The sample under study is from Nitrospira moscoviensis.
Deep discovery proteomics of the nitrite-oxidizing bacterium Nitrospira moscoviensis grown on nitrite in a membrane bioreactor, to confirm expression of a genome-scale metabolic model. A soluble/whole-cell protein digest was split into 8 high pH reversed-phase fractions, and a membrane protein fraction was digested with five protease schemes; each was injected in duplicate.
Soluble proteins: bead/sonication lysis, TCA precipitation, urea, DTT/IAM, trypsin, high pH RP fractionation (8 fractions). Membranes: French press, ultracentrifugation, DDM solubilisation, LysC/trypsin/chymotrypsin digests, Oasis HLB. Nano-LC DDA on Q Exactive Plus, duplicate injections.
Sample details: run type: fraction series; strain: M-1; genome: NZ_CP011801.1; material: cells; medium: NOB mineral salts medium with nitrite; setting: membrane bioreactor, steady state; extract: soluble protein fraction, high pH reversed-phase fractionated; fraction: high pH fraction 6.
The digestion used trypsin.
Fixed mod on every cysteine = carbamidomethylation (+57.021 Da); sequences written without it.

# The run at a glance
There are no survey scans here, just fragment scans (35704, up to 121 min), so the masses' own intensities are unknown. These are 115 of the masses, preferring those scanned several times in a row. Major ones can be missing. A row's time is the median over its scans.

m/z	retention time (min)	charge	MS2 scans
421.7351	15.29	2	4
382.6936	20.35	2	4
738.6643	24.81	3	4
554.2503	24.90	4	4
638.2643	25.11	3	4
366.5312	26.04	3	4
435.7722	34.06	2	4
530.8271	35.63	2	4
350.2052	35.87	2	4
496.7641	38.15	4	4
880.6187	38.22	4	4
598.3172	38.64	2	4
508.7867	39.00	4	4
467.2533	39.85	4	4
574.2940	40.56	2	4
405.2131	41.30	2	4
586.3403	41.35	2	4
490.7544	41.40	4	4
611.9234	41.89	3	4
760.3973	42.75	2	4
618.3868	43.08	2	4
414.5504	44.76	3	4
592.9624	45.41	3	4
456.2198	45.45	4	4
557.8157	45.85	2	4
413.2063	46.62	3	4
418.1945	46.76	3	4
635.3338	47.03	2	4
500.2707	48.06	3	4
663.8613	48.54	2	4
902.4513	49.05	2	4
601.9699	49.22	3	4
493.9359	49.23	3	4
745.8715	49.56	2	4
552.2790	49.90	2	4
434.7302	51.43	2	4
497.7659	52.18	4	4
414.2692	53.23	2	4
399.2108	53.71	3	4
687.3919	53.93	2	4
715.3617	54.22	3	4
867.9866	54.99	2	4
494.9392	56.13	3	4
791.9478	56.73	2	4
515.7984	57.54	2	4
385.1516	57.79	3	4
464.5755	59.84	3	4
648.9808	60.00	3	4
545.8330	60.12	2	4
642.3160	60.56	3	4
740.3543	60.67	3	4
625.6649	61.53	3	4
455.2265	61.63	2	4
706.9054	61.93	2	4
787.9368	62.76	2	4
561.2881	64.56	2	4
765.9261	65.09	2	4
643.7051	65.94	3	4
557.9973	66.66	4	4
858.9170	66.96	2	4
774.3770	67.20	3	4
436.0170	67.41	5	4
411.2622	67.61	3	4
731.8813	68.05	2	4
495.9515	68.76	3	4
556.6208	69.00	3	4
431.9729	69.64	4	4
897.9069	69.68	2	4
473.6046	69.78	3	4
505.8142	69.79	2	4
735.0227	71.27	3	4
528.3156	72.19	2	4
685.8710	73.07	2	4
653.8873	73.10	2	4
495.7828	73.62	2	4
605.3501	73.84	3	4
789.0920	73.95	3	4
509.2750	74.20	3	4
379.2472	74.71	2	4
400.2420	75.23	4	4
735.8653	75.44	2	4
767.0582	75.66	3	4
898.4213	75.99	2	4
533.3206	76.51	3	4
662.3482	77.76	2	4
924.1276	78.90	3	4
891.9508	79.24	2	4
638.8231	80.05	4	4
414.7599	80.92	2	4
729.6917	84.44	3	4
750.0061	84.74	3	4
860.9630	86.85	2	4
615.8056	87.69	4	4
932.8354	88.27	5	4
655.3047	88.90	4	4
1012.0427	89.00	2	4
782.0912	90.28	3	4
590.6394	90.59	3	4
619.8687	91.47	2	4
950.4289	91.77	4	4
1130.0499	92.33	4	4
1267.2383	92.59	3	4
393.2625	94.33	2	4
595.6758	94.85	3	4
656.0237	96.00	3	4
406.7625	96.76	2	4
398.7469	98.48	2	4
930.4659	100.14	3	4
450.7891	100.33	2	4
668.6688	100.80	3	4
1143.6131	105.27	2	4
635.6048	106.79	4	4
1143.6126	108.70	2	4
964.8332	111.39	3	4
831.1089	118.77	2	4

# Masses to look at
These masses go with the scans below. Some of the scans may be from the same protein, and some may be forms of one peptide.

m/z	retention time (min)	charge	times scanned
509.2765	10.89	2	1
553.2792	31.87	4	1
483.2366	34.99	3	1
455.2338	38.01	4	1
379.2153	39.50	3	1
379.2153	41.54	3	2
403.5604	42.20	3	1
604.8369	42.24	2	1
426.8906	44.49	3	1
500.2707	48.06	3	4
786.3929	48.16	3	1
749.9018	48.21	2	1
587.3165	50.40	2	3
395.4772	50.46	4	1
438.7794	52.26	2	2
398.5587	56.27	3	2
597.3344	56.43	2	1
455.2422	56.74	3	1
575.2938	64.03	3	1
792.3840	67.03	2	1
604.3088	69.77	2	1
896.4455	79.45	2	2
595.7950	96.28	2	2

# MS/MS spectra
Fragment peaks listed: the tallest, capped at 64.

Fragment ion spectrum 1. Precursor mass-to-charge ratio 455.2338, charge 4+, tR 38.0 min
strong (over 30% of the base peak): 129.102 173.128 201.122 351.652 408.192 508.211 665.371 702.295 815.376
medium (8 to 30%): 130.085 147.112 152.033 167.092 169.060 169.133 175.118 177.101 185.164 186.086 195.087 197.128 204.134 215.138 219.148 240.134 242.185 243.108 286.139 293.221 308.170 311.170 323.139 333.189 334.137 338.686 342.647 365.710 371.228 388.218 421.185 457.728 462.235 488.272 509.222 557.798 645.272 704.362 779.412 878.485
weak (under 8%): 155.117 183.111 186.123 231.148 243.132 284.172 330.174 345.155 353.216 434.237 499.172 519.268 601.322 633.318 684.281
Identified fragments:
147.112	y(1) +K
204.134	y(2) +G
421.185	y(4) +GC
508.211	y(5) +S
645.272	y(6) +H
323.139	y(6)²⁺
702.295	y(7) +G
351.652	y(7)²⁺
815.376	y(8) +I
408.192	y(8)²⁺
457.728	y(9)²⁺ +V
243.132	b(2) +IE
371.228	b(3) +K
704.362	b(6) +GEF
129.102	y(1)-H2O
130.085	y(1)-NH3
186.123	y(2)-H2O
684.281	y(7)-H2O
342.647	y(7)-H2O²⁺
353.216	b(3)-H2O
215.138	a(2)
308.170	internal-IGH
334.137	internal-GEF
462.235	internal-KGEF
Candidates, best first:
#1 IEKGEFVTVIGHSGCGK: 99%

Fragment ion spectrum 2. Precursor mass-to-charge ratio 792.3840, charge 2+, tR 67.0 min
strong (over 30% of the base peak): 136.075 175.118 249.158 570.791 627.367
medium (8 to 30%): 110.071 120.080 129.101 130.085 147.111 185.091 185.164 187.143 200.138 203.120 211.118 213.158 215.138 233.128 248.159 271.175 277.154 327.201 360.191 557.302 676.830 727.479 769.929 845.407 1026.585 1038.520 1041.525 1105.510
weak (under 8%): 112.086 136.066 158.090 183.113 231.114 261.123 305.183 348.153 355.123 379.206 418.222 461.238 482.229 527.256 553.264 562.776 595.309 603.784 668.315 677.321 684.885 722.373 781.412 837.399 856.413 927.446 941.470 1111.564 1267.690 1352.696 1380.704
Identified fragments:
147.111	y(1) +K
248.159	y(2) +T
482.229	y(4) +SM[+15.9949]
595.309	y(5) +L
845.407	y(7) +SY
1105.510	y(9) +PY
553.264	y(9)²⁺
603.784	y(10)²⁺ +T
277.154	b(2) +YL
129.101	y(1)-H2O
130.085	y(1)-NH3
1041.525	y(9)-CH4SO
360.191	b(3)-H2O
461.238	b(4)-H2O
249.158	a(2)
348.153	internal-PYS
136.075	immonium Y
Candidates, best first:
#1 YLTTPYSYLSM[+15.9949]TK: 99%
Likely interfering peptide: TIDARPSDAIALALR (2+), giving y(1) 175.118, b(2) 215.138, b(5) 557.302, y(7) 727.479, b(8) 856.413, b(9) 927.446, y(10) 1026.585, b(11) 1111.564

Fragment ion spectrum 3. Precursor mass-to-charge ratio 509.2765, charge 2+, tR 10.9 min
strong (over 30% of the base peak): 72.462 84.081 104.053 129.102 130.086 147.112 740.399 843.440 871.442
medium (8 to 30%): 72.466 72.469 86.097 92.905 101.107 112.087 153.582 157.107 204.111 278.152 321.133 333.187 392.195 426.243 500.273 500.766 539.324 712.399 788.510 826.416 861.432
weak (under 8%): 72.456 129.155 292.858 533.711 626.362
Identified fragments:
147.112	y(1) +K
278.152	y(2) +M
392.195	y(4) +GG
426.243	b(4)
539.324	b(5) +L
626.362	b(6) +S
740.399	b(8) +GG
871.442	b(9) +M
129.102	y(1)-H2O
130.086	y(1)-NH3
843.440	y(9)-H2O
333.187	b(7)-H2O²⁺
500.273	precursor-H2O²⁺
500.766	precursor-NH3²⁺
84.081	immonium K-NH3
86.097	immonium L/I
101.107	immonium K
104.053	immonium M
112.087	immonium R-NH3
Candidates, best first:
#1 RPTALSGGMK: 99%

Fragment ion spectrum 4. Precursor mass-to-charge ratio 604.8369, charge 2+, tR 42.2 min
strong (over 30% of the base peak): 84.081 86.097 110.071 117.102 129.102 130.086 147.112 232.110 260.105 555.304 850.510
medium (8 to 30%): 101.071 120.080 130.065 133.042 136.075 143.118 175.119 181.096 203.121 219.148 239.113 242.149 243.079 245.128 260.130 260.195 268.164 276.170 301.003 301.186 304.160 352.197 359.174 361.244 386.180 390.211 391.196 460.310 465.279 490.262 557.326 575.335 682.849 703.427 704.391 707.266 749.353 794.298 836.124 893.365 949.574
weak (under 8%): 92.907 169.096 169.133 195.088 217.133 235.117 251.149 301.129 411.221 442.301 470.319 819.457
Identified fragments:
147.112	y(1) +K
260.195	y(2) +I
361.244	y(3) +T
460.310	y(4) +V
575.335	y(5) +D
703.427	y(6) +K
850.510	y(7) +F
949.574	y(8) +V
555.304	y(9)²⁺ +C
260.105	b(2) +VC
359.174	b(3) +V
749.353	b(6) +FKD
129.102	y(1)-H2O
130.086	y(1)-NH3
442.301	y(4)-H2O
557.326	y(5)-H2O
232.110	a(2)
276.170	internal-FK
391.196	internal-FKD
490.262	internal-VFKD
84.081	immonium K-NH3
86.097	immonium L/I
120.080	immonium F
133.042	immonium C(cam)
Candidates, best first:
#1 VCVFKDVTIK: 99%

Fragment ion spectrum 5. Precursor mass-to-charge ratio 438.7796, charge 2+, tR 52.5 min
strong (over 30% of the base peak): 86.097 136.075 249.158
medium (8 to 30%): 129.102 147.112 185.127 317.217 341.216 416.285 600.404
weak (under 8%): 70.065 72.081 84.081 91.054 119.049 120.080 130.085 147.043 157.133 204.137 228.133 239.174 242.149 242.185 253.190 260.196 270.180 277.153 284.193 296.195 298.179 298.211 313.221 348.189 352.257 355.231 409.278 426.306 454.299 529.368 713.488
Identified fragments:
147.112	y(1) +K
260.196	y(2) +L
317.217	y(3) +G
416.285	y(4) +V
529.368	y(5) +L
600.404	y(6) +A
713.488	y(7) +I
277.153	b(2) +YI
348.189	b(3) +A
129.102	y(1)-H2O
130.085	y(1)-NH3
242.185	y(2)-H2O
249.158	a(2)
157.133	internal-IA-CO
185.127	internal-IA
270.180	internal-LVG
284.193	internal-ALV
298.211	internal-IAL
341.216	internal-ALVG
72.081	immonium V
84.081	immonium K-NH3
86.097	immonium L/I
136.075	immonium Y
Candidates, best first:
#1 YIALVGLK: 99%

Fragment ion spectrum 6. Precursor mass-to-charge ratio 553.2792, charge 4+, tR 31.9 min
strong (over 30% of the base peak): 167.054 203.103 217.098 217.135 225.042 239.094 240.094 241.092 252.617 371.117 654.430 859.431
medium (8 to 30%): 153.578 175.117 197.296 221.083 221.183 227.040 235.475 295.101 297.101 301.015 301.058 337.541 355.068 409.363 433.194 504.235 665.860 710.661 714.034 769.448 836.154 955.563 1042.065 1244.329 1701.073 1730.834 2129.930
Identified fragments:
175.117	y(1) +R
654.430	y(6)
769.448	y(7) +D
955.563	y(9) +SV
433.194	b(4)
217.098	b(4)²⁺
504.235	b(5) +A
252.617	b(5)²⁺
Candidates, best first:
#1 HASHAVGAGSADGHSVDAPVLVR: 90%

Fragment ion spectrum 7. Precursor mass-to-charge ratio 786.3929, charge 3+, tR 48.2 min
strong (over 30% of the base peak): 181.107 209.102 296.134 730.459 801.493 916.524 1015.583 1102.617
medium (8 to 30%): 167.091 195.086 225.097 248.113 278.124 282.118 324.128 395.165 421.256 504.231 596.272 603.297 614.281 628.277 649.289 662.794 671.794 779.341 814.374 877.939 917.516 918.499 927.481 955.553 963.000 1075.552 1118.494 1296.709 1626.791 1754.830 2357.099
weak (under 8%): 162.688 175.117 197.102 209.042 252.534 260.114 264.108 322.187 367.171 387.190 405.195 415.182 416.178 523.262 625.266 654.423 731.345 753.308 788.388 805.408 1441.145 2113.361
Compared with scan 6, the neutral mass is about 147.07 Da heavier. The peaks in common include that scan's b(5). Shifted by that mass: scan 6's y(1) to 322.187 (y(2) here), y(6) to 801.493 (y(7) here), y(7) to 916.524 (y(8) here), y(9) to 1102.617 (y(10) here).
Identified fragments:
322.187	y(2) +RF
421.256	y(3) +V
730.459	y(6) +PVL
801.493	y(7) +A
916.524	y(8) +D
1015.583	y(9) +V
1102.617	y(10) +S
1296.709	y(12) +GH
877.939	y(18)²⁺
927.481	y(19)²⁺ +V
963.000	y(20)²⁺ +A
209.102	b(2) +HA
296.134	b(3) +S
504.231	b(5) +HA
603.297	b(6) +V
731.345	b(8) +GA
788.388	b(9) +G
1118.494	b(13)
628.277	b(14)²⁺ +H
671.794	b(15)²⁺ +S
814.374	b(18)²⁺ +VDA
805.408	y(16)-NH3²⁺
278.124	b(3)-H2O
415.182	b(4)-H2O
662.794	b(15)-H2O²⁺
181.107	a(2)
167.091	internal-GH-CO
195.086	internal-GH
197.102	internal-SH-CO
225.097	internal-SH
264.108	internal-GHS-H2O
282.118	internal-GHS
367.171	internal-ASHA
Candidates, best first:
#1 HASHAVGAGSADGHSVDAPVLVRF: 99%

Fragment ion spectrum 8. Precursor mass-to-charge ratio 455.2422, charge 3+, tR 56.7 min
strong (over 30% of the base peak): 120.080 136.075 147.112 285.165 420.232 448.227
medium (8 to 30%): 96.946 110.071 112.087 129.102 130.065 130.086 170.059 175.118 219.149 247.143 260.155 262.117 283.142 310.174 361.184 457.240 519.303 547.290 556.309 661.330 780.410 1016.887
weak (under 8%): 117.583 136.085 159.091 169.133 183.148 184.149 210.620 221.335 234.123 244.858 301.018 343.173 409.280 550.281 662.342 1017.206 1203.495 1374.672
Identified fragments:
147.112	y(1) +K
310.174	y(2) +Y
457.240	y(3) +F
556.309	y(4) +V
285.165	b(2) +RQ
448.227	b(3) +Y
547.290	b(4) +V
129.102	y(1)-H2O
130.086	y(1)-NH3
420.232	a(3)
519.303	a(4)
219.149	internal-FV-CO
234.123	internal-NF-CO
247.143	internal-FV
262.117	internal-NF
361.184	internal-VNF
112.087	immonium R-NH3
120.080	immonium F
136.075	immonium Y
Candidates, best first:
#1 RQYVNFVFYK: 99%

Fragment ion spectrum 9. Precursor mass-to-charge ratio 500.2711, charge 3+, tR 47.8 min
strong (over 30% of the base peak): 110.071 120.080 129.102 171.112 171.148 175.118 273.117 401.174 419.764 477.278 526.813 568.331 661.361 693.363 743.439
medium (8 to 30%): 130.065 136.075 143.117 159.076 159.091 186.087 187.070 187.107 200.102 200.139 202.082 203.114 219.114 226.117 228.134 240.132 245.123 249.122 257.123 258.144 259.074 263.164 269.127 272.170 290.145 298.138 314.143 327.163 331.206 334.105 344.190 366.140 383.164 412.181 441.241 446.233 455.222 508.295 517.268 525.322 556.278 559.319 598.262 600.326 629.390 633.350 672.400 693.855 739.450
Identified fragments:
175.118	y(1) +R
272.170	y(2) +P
525.322	y(4) +PR
263.164	y(4)²⁺
739.450	y(6) +TI
419.764	y(7)²⁺ +V
477.278	y(8)²⁺ +D
526.813	y(9)²⁺ +V
600.326	y(10)²⁺ +M[+15.9949]
693.363	y(12)²⁺ +GE
171.112	b(2) +IG
508.295	y(4)-NH3
568.331	y(10)-CH4SO²⁺
661.361	y(12)-CH4SO²⁺
143.117	a(2)
334.105	internal-GEM[+15.9949]
Candidates, best first:
#1 IGEM[+15.9949]VDVTIPRPR: 99%

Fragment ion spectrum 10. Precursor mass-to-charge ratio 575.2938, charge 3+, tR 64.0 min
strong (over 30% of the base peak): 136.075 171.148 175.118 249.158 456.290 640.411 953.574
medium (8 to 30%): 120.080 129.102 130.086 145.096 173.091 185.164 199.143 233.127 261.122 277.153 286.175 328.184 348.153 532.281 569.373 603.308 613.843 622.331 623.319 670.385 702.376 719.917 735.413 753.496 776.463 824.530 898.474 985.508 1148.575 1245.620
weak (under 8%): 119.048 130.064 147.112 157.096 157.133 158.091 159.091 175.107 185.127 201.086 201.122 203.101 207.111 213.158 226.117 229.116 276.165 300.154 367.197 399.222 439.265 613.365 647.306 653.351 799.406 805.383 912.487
Against scan 2, the neutral mass is about 140.11 Da heavier. Shared peaks include that scan's b(2). Shifted by that mass, divided by the ion's charge: that scan's y(4) to 622.331 (y(5) here), y(5) to 735.413 (y(6) here), y(7) to 985.508 (y(8) here), y(9) to 1245.620 (y(10) here), y(9)²⁺ to 623.319 (y(10)²⁺ here).
Identified fragments:
175.118	y(1) +R
622.331	y(5)
735.413	y(6) +L
898.474	y(7) +Y
985.508	y(8) +S
1148.575	y(9) +Y
1245.620	y(10) +P
623.319	y(10)²⁺
277.153	b(2) +YL
158.091	y(1)-NH3
249.158	a(2)
300.154	internal-TTP
348.153	internal-PYS
136.075	immonium Y
Candidates, best first:
#1 YLTTPYSYLSMTKR: 99%

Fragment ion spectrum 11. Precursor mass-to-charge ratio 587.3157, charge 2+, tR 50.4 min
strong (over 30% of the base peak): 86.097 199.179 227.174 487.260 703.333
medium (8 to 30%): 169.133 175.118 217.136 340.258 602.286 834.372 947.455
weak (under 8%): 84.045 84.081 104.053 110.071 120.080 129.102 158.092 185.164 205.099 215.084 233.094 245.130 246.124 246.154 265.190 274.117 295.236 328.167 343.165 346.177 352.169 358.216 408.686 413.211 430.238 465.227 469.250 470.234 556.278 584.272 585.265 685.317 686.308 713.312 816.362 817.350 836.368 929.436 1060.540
Identified fragments:
175.118	y(1) +R
246.154	y(2) +A
430.238	y(4) +PS
487.260	y(5) +G
602.286	y(6) +N[+0.9840]
703.333	y(7) +T
352.169	y(7)²⁺
834.372	y(8) +M
947.455	y(9) +L
1060.540	y(10) +L
227.174	b(2) +IL
340.258	b(3) +L
158.092	y(1)-NH3
413.211	y(4)-NH3
469.250	y(5)-H2O
470.234	y(5)-NH3
584.272	y(6)-H2O
585.265	y(6)-NH3
685.317	y(7)-H2O
686.308	y(7)-NH3
343.165	y(7)-H2O²⁺
816.362	y(8)-H2O
817.350	y(8)-NH3
408.686	y(8)-H2O²⁺
465.227	y(9)-H2O²⁺
199.179	a(2)
205.099	internal-MT-CO
215.084	internal-MT-H2O
217.136	internal-LM-CO
233.094	internal-MT
245.130	internal-LM
328.167	internal-LMT-H2O
346.177	internal-LMT
358.216	internal-LLM
86.097	immonium L/I
104.053	immonium M
Candidates, best first:
#1 ILLMTN[+0.9840]GPSAR: 99%

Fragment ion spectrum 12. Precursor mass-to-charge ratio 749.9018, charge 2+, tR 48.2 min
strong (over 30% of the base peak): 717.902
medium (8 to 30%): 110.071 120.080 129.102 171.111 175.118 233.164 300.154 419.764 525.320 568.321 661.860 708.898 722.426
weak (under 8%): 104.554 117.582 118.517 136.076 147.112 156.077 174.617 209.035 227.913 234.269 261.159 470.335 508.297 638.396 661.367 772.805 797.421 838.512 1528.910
The same neutral mass as scan 9, at another charge and at about the same time. The peaks in common include that scan's b(2), y(1), y(4) and y(7)²⁺.
Identified fragments:
175.118	y(1) +R
525.320	y(4) +PRP
419.764	y(7)²⁺ +VTI
171.111	b(2) +IG
300.154	b(3) +E
508.297	y(4)-NH3
722.426	y(6)-NH3
717.902	precursor-CH4SO²⁺
Candidates, best first:
#1 IGEM[+15.9949]VDVTIPRPR: 90%

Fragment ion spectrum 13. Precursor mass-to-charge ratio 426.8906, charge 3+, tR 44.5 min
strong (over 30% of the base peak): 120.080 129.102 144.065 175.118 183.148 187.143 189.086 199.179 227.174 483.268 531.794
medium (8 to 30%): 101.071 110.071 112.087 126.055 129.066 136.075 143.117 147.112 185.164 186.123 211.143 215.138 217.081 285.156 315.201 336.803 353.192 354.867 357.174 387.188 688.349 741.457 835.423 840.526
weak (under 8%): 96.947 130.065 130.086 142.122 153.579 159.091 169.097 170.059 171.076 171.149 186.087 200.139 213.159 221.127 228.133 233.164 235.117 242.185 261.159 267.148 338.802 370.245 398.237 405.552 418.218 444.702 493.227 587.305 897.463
Identified fragments:
175.118	y(1) +R
353.192	y(5)²⁺
483.268	y(7)²⁺ +IF
531.794	y(8)²⁺ +P
354.867	y(8)³⁺
217.081	b(2) +DT
587.305	y(4)-NH3
688.349	y(5)-NH3
835.423	y(6)-NH3
418.218	y(6)-NH3²⁺
189.086	a(2)
112.087	immonium R-NH3
120.080	immonium F
Candidates, best first:
#1 DTPIFTCIRR: 90%

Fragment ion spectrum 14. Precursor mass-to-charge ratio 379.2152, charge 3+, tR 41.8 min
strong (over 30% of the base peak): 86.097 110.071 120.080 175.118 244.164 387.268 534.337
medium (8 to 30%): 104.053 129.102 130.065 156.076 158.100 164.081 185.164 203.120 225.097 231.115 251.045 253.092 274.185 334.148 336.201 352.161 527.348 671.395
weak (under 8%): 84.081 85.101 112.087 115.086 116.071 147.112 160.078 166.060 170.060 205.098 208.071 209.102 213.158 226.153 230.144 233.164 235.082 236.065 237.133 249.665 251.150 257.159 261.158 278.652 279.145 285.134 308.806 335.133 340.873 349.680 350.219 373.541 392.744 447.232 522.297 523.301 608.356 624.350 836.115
Identified fragments:
175.118	y(1) +R
274.185	y(2) +V
387.268	y(3) +L
534.337	y(4) +F
671.395	y(5) +H
336.201	y(5)²⁺
392.744	y(6)²⁺ +I
340.873	y(8)³⁺ +HV
253.092	b(2) +N[+0.9840]H
352.161	b(3) +V
257.159	y(2)-NH3
235.082	b(2)-H2O
236.065	b(2)-NH3
334.148	b(3)-H2O
335.133	b(3)-NH3
447.232	b(4)-H2O
225.097	a(2)
373.541	precursor-NH3³⁺
185.164	internal-VI-CO
213.158	internal-VI
233.164	internal-FL-CO
237.133	internal-HV
251.150	internal-IH
261.158	internal-FL
285.134	internal-HF
350.219	internal-HVI
86.097	immonium L/I
110.071	immonium H
112.087	immonium R-NH3
120.080	immonium F
Candidates, best first:
#1 N[+0.9840]HVIHFLVR: 98%

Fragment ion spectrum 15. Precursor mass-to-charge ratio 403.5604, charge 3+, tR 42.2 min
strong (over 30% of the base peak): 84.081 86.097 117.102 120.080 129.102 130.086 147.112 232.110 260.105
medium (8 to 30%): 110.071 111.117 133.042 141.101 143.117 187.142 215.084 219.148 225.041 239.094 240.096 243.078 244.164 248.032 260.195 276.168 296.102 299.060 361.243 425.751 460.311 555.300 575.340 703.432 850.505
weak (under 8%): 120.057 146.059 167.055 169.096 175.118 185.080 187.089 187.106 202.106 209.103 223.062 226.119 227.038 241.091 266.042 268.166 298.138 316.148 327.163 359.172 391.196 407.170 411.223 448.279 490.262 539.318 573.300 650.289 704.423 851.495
Same neutral mass as scan 4, in a different charge state and at about the same time. Shared peaks include scan 4's y(1), y(2), y(3), y(4), y(5), y(6), y(7) and y(9)²⁺.
Identified fragments:
147.112	y(1) +K
260.195	y(2) +I
361.243	y(3) +T
460.311	y(4) +V
575.340	y(5) +D
703.432	y(6) +K
850.505	y(7) +F
425.751	y(7)²⁺
555.300	y(9)²⁺ +CV
260.105	b(2) +VC
359.172	b(3) +V
129.102	y(1)-H2O
130.086	y(1)-NH3
232.110	a(2)
276.168	internal-FK
298.138	internal-DVT-H2O
316.148	internal-DVT
391.196	internal-FKD
407.170	internal-CVF
490.262	internal-VFKD
84.081	immonium K-NH3
86.097	immonium L/I
120.080	immonium F
133.042	immonium C(cam)
Candidates, best first:
#1 VCVFKDVTIK: 99%

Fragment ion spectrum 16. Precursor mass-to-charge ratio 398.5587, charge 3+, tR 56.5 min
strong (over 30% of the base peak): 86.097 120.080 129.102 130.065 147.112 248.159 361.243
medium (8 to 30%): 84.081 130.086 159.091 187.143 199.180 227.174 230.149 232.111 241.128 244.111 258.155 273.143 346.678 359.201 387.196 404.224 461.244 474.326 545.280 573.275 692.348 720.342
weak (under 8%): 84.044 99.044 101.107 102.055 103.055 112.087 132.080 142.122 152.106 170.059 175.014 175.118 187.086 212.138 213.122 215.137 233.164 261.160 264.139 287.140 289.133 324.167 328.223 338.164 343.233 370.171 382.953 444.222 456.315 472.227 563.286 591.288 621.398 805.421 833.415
Identified fragments:
147.112	y(1) +K
248.159	y(2) +T
361.243	y(3) +L
474.326	y(4) +L
621.398	y(5) +F
258.155	b(2) +TR
387.196	b(3) +E
573.275	b(4) +W
287.140	b(4)²⁺
720.342	b(5) +F
129.102	y(1)-H2O
130.086	y(1)-NH3
230.149	y(2)-H2O
343.233	y(3)-H2O
456.315	y(4)-H2O
241.128	b(2)-NH3
370.171	b(3)-NH3
359.201	a(3)
545.280	a(4)
692.348	a(5)
187.143	internal-LT-CO
199.180	internal-LL-CO
215.137	internal-LT
227.174	internal-LL
233.164	internal-FL-CO
261.160	internal-FL
328.223	internal-LLT
472.227	internal-REW
84.044	immonium E-H2O
84.081	immonium K-NH3
86.097	immonium L/I
101.107	immonium K
102.055	immonium E
112.087	immonium R-NH3
120.080	immonium F
159.091	immonium W
Candidates, best first:
#1 TREWFLLTK: 99%

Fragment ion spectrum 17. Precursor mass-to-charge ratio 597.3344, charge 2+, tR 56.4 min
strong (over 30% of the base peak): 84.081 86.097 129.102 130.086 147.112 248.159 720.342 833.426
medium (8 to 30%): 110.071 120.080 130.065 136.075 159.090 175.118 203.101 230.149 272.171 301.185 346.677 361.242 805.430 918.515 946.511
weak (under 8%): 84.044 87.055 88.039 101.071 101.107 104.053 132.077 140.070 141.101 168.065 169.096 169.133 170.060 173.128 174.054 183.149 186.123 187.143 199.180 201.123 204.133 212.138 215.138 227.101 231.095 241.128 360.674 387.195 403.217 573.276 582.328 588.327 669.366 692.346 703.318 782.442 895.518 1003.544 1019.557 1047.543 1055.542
Same neutral mass as scan 16, in a different charge state and at about the same time. Shared peaks include that scan's b(3), b(4), b(5), y(1), y(2) and y(3).
Identified fragments:
147.112	y(1) +K
248.159	y(2) +T
361.242	y(3) +L
387.195	b(3) +TRE
573.276	b(4) +W
720.342	b(5) +F
360.674	b(5)²⁺
833.426	b(6) +L
946.511	b(7) +L
129.102	y(1)-H2O
130.086	y(1)-NH3
230.149	y(2)-H2O
241.128	b(2)-NH3
703.318	b(5)-NH3
692.346	a(5)
805.430	a(6)
918.515	a(7)
588.327	precursor-H2O²⁺
187.143	internal-LT-CO
215.138	internal-LT
84.044	immonium E-H2O
84.081	immonium K-NH3
86.097	immonium L/I
101.107	immonium K
120.080	immonium F
159.090	immonium W
Candidates, best first:
#1 TREWFLLTK: 99%

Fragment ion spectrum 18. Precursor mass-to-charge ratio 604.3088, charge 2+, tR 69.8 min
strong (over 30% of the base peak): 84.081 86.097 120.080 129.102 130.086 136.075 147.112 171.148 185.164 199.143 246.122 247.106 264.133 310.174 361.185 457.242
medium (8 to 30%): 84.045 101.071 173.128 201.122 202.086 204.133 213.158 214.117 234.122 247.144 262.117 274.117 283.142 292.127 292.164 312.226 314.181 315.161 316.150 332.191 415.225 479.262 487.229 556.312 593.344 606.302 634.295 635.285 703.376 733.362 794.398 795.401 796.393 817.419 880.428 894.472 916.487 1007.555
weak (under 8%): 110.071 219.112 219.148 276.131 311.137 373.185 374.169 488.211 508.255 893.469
Compared with scan 8, the neutral mass is about 156.10 Da lighter. The peaks in common include that scan's y(1), y(2), y(3) and y(4). Moved by the same mass: that scan's b(3) to 292.127 (b(2) here).
Identified fragments:
147.112	y(1) +K
310.174	y(2) +Y
457.242	y(3) +F
556.312	y(4) +V
703.376	y(5) +F
817.419	y(6) +N
916.487	y(7) +V
292.127	b(2) +QY
129.102	y(1)-H2O
130.086	y(1)-NH3
292.164	y(2)-H2O
274.117	b(2)-H2O
373.185	b(3)-H2O
374.169	b(3)-NH3
487.229	b(4)-H2O
488.211	b(4)-NH3
634.295	b(5)-H2O
635.285	b(5)-NH3
733.362	b(6)-H2O
880.428	b(7)-H2O
101.071	a(1)
264.133	a(2)
361.185	internal-VNF
508.255	internal-NFVF
84.045	immonium Q-NH3
84.081	immonium K-NH3
120.080	immonium F
136.075	immonium Y
Candidates, best first:
#1 QYVNFVFYK: 99%
Likely interfering peptide: VVIVSDLFQGK (2+), giving b(2) 199.143, y(2) 204.133, b(3) 312.226, y(3) 332.191, y(7) 794.398, y(8) 893.469

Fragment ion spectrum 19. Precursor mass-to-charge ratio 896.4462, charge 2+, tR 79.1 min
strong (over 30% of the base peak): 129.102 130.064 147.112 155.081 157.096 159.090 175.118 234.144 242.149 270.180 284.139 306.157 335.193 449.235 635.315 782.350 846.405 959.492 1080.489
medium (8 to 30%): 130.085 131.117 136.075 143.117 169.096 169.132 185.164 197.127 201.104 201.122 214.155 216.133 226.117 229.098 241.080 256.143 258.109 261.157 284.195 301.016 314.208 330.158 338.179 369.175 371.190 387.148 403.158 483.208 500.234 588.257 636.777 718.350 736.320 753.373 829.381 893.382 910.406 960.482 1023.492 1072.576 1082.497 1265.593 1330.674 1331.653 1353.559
Identified fragments:
147.112	y(1) +K
234.144	y(2) +S
335.193	y(3) +T
449.235	y(4) +N
635.315	y(5) +W
782.350	y(6) +M[+15.9949]
910.406	y(7) +Q
1023.492	y(8) +I
157.096	b(2) +GV
270.180	b(3) +I
130.085	y(1)-NH3
216.133	y(2)-H2O
718.350	y(6)-CH4SO
846.405	y(7)-CH4SO
893.382	y(7)-NH3
959.492	y(8)-CH4SO
1072.576	y(9)-CH4SO
129.102	a(2)
371.190	internal-IQE
387.148	internal-QEE
500.234	internal-IQEE
159.090	immonium W
Candidates, best first:
#1 GVIQEELIQM[+15.9949]WNTSK: 99%

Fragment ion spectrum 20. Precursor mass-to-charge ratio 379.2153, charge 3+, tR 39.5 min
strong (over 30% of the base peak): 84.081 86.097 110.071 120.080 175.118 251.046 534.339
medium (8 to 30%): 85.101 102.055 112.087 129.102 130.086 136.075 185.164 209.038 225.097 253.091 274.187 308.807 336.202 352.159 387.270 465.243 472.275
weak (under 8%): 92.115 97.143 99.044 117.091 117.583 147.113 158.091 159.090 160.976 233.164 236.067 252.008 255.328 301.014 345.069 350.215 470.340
Same precursor as scan 14, but 2 min earlier. The peaks in common include scan 14's b(2), b(3), y(1), y(2), y(3), y(4) and y(5)²⁺.
Identified fragments:
175.118	y(1) +R
274.187	y(2) +V
387.270	y(3) +L
534.339	y(4) +F
336.202	y(5)²⁺ +H
253.091	b(2) +N[+0.9840]H
352.159	b(3) +V
465.243	b(4) +I
158.091	y(1)-NH3
236.067	b(2)-NH3
225.097	a(2)
350.215	internal-HVI
86.097	immonium L/I
110.071	immonium H
112.087	immonium R-NH3
120.080	immonium F
Candidates, best first:
#1 N[+0.9840]HVIHFLVR: 98%

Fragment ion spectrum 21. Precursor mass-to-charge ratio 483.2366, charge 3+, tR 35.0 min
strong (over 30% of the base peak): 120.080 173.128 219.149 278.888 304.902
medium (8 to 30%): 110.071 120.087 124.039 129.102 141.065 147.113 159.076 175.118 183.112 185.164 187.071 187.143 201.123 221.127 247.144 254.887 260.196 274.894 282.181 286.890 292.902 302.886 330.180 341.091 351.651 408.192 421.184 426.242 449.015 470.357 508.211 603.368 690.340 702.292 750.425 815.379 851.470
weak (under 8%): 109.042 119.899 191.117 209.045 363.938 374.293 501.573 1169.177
Compared with scan 1, the neutral mass is about 370.22 Da lighter. The peaks in common include scan 1's y(1), y(4), y(5), y(7), y(7)²⁺, y(8) and y(8)²⁺.
Identified fragments:
147.113	y(1) +K
421.184	y(4) +GCG
508.211	y(5) +S
702.292	y(7) +GH
351.651	y(7)²⁺
815.379	y(8) +I
408.192	y(8)²⁺
187.071	b(2) +GE
129.102	y(1)-H2O
159.076	a(2)
110.071	immonium H
120.080	immonium F
Candidates, best first:
#1 GEFVTVIGHSGCGK: 90%

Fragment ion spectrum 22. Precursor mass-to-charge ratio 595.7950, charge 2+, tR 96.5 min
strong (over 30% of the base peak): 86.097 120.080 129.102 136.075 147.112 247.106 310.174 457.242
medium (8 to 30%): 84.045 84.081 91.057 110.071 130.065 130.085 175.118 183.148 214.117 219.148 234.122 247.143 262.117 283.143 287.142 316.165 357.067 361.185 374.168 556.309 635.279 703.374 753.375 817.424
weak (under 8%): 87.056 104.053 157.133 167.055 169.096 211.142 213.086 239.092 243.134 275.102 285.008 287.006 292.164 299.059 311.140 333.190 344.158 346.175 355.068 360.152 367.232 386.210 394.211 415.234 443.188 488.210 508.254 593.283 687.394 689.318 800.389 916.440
Relative to scan 18, this peptide measures about 17.03 Da lighter. The peaks in common include that scan's y(1), y(2), y(3), y(4), y(5) and y(6). Moved by the same mass: scan 18's b(2) to 275.102.
Identified fragments:
147.112	y(1) +K
310.174	y(2) +Y
457.242	y(3) +F
556.309	y(4) +V
703.374	y(5) +F
817.424	y(6) +N
275.102	b(2) +[-17.0265]-QY
374.168	b(3) +V
488.210	b(4) +N
635.279	b(5) +F
129.102	y(1)-H2O
130.085	y(1)-NH3
292.164	y(2)-H2O
800.389	y(6)-NH3
84.045	a(1)
247.106	a(2)
346.175	a(3)
214.117	internal-VN
219.148	internal-FV-CO
234.122	internal-NF-CO
247.143	internal-FV
262.117	internal-NF
361.185	internal-VNF
394.211	internal-FVF
508.254	internal-NFVF
84.081	immonium K-NH3
87.056	immonium N
120.080	immonium F
136.075	immonium Y
Candidates, best first:
#1 [-17.0265]-QYVNFVFYK: 99%

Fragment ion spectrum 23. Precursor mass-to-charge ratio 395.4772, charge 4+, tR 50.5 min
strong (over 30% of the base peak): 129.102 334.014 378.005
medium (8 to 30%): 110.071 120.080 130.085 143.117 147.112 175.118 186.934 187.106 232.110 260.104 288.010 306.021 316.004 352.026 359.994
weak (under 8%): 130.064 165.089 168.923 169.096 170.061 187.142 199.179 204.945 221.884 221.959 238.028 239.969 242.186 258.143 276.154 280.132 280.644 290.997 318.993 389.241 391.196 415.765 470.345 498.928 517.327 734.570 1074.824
Identified fragments:
147.112	y(1) +K
276.154	y(2) +E
389.241	y(3) +I
517.327	y(4) +K
415.765	y(7)²⁺ +VTI
260.104	b(2) +VC
129.102	y(1)-H2O
130.085	y(1)-NH3
258.143	y(2)-H2O
232.110	a(2)
120.080	immonium F
Candidates, best first:
#1 VCVFKDVTIKIEK: 99%

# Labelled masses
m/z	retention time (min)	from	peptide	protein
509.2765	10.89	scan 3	RPTALSGGMK	ABC transporter, ATP-binding protein NrtD (A0A0K2G9Q5)
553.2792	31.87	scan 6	HASHAVGAGSADGHSVDAPVLVR	ABC transporter, ATP-binding protein NrtD (A0A0K2G9Q5)
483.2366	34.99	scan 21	GEFVTVIGHSGCGK	ABC transporter, ATP-binding protein NrtD (A0A0K2G9Q5)
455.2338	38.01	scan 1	IEKGEFVTVIGHSGCGK	ABC transporter, ATP-binding protein NrtD (A0A0K2G9Q5)
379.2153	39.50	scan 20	N[+0.9840]HVIHFLVR	ABC transporter, ATP-binding protein NrtD (A0A0K2G9Q5)
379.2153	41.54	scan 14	N[+0.9840]HVIHFLVR	ABC transporter, ATP-binding protein NrtD (A0A0K2G9Q5)
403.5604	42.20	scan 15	VCVFKDVTIK	ABC transporter, ATP-binding protein NrtD (A0A0K2G9Q5)
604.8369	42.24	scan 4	VCVFKDVTIK	ABC transporter, ATP-binding protein NrtD (A0A0K2G9Q5)
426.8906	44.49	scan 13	DTPIFTCIRR	cld2
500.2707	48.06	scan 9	IGEM[+15.9949]VDVTIPRPR	ABC transporter, ATP-binding protein NrtD (A0A0K2G9Q5)
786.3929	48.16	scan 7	HASHAVGAGSADGHSVDAPVLVRF	ABC transporter, ATP-binding protein NrtD (A0A0K2G9Q5)
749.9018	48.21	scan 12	IGEM[+15.9949]VDVTIPRPR	ABC transporter, ATP-binding protein NrtD (A0A0K2G9Q5)
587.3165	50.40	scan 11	ILLMTN[+0.9840]GPSAR	ABC transporter, ATP-binding protein NrtD (A0A0K2G9Q5)
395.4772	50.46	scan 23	VCVFKDVTIKIEK	ABC transporter, ATP-binding protein NrtD (A0A0K2G9Q5)
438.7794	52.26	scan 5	YIALVGLK	ABC transporter, ATP-binding protein NrtD (A0A0K2G9Q5)
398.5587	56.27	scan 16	TREWFLLTK	cld2
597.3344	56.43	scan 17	TREWFLLTK	cld2
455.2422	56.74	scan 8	RQYVNFVFYK	cld2
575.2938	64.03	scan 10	YLTTPYSYLSMTKR	cld2
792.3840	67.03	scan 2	YLTTPYSYLSM[+15.9949]TK	cld2
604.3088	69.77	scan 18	QYVNFVFYK	cld2
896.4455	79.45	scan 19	GVIQEELIQM[+15.9949]WNTSK	ABC transporter, ATP-binding protein NrtD (A0A0K2G9Q5)
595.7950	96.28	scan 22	[-17.0265]-QYVNFVFYK	cld2

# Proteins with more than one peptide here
- Scans 1, 3, 4, 5, 6, 7, 9, 11, 12, 14, 15, 19, 20, 21 and 23: 12 peptides of ABC transporter, ATP-binding protein NrtD (NITMOv2_1273, A0A0K2G9Q5). These scans cover residues 22-48, 122-129, 135-144, 175-189, 209-232 and 248-280 of its 280 residues.
- Scans 2, 8, 10, 13, 16, 17, 18 and 22: 6 peptides of Chlorite dismutase (cld2, A0A0K2GDB5). These scans cover residues 15-24, 98-111, 146-154 and 220-229 of its 240 residues.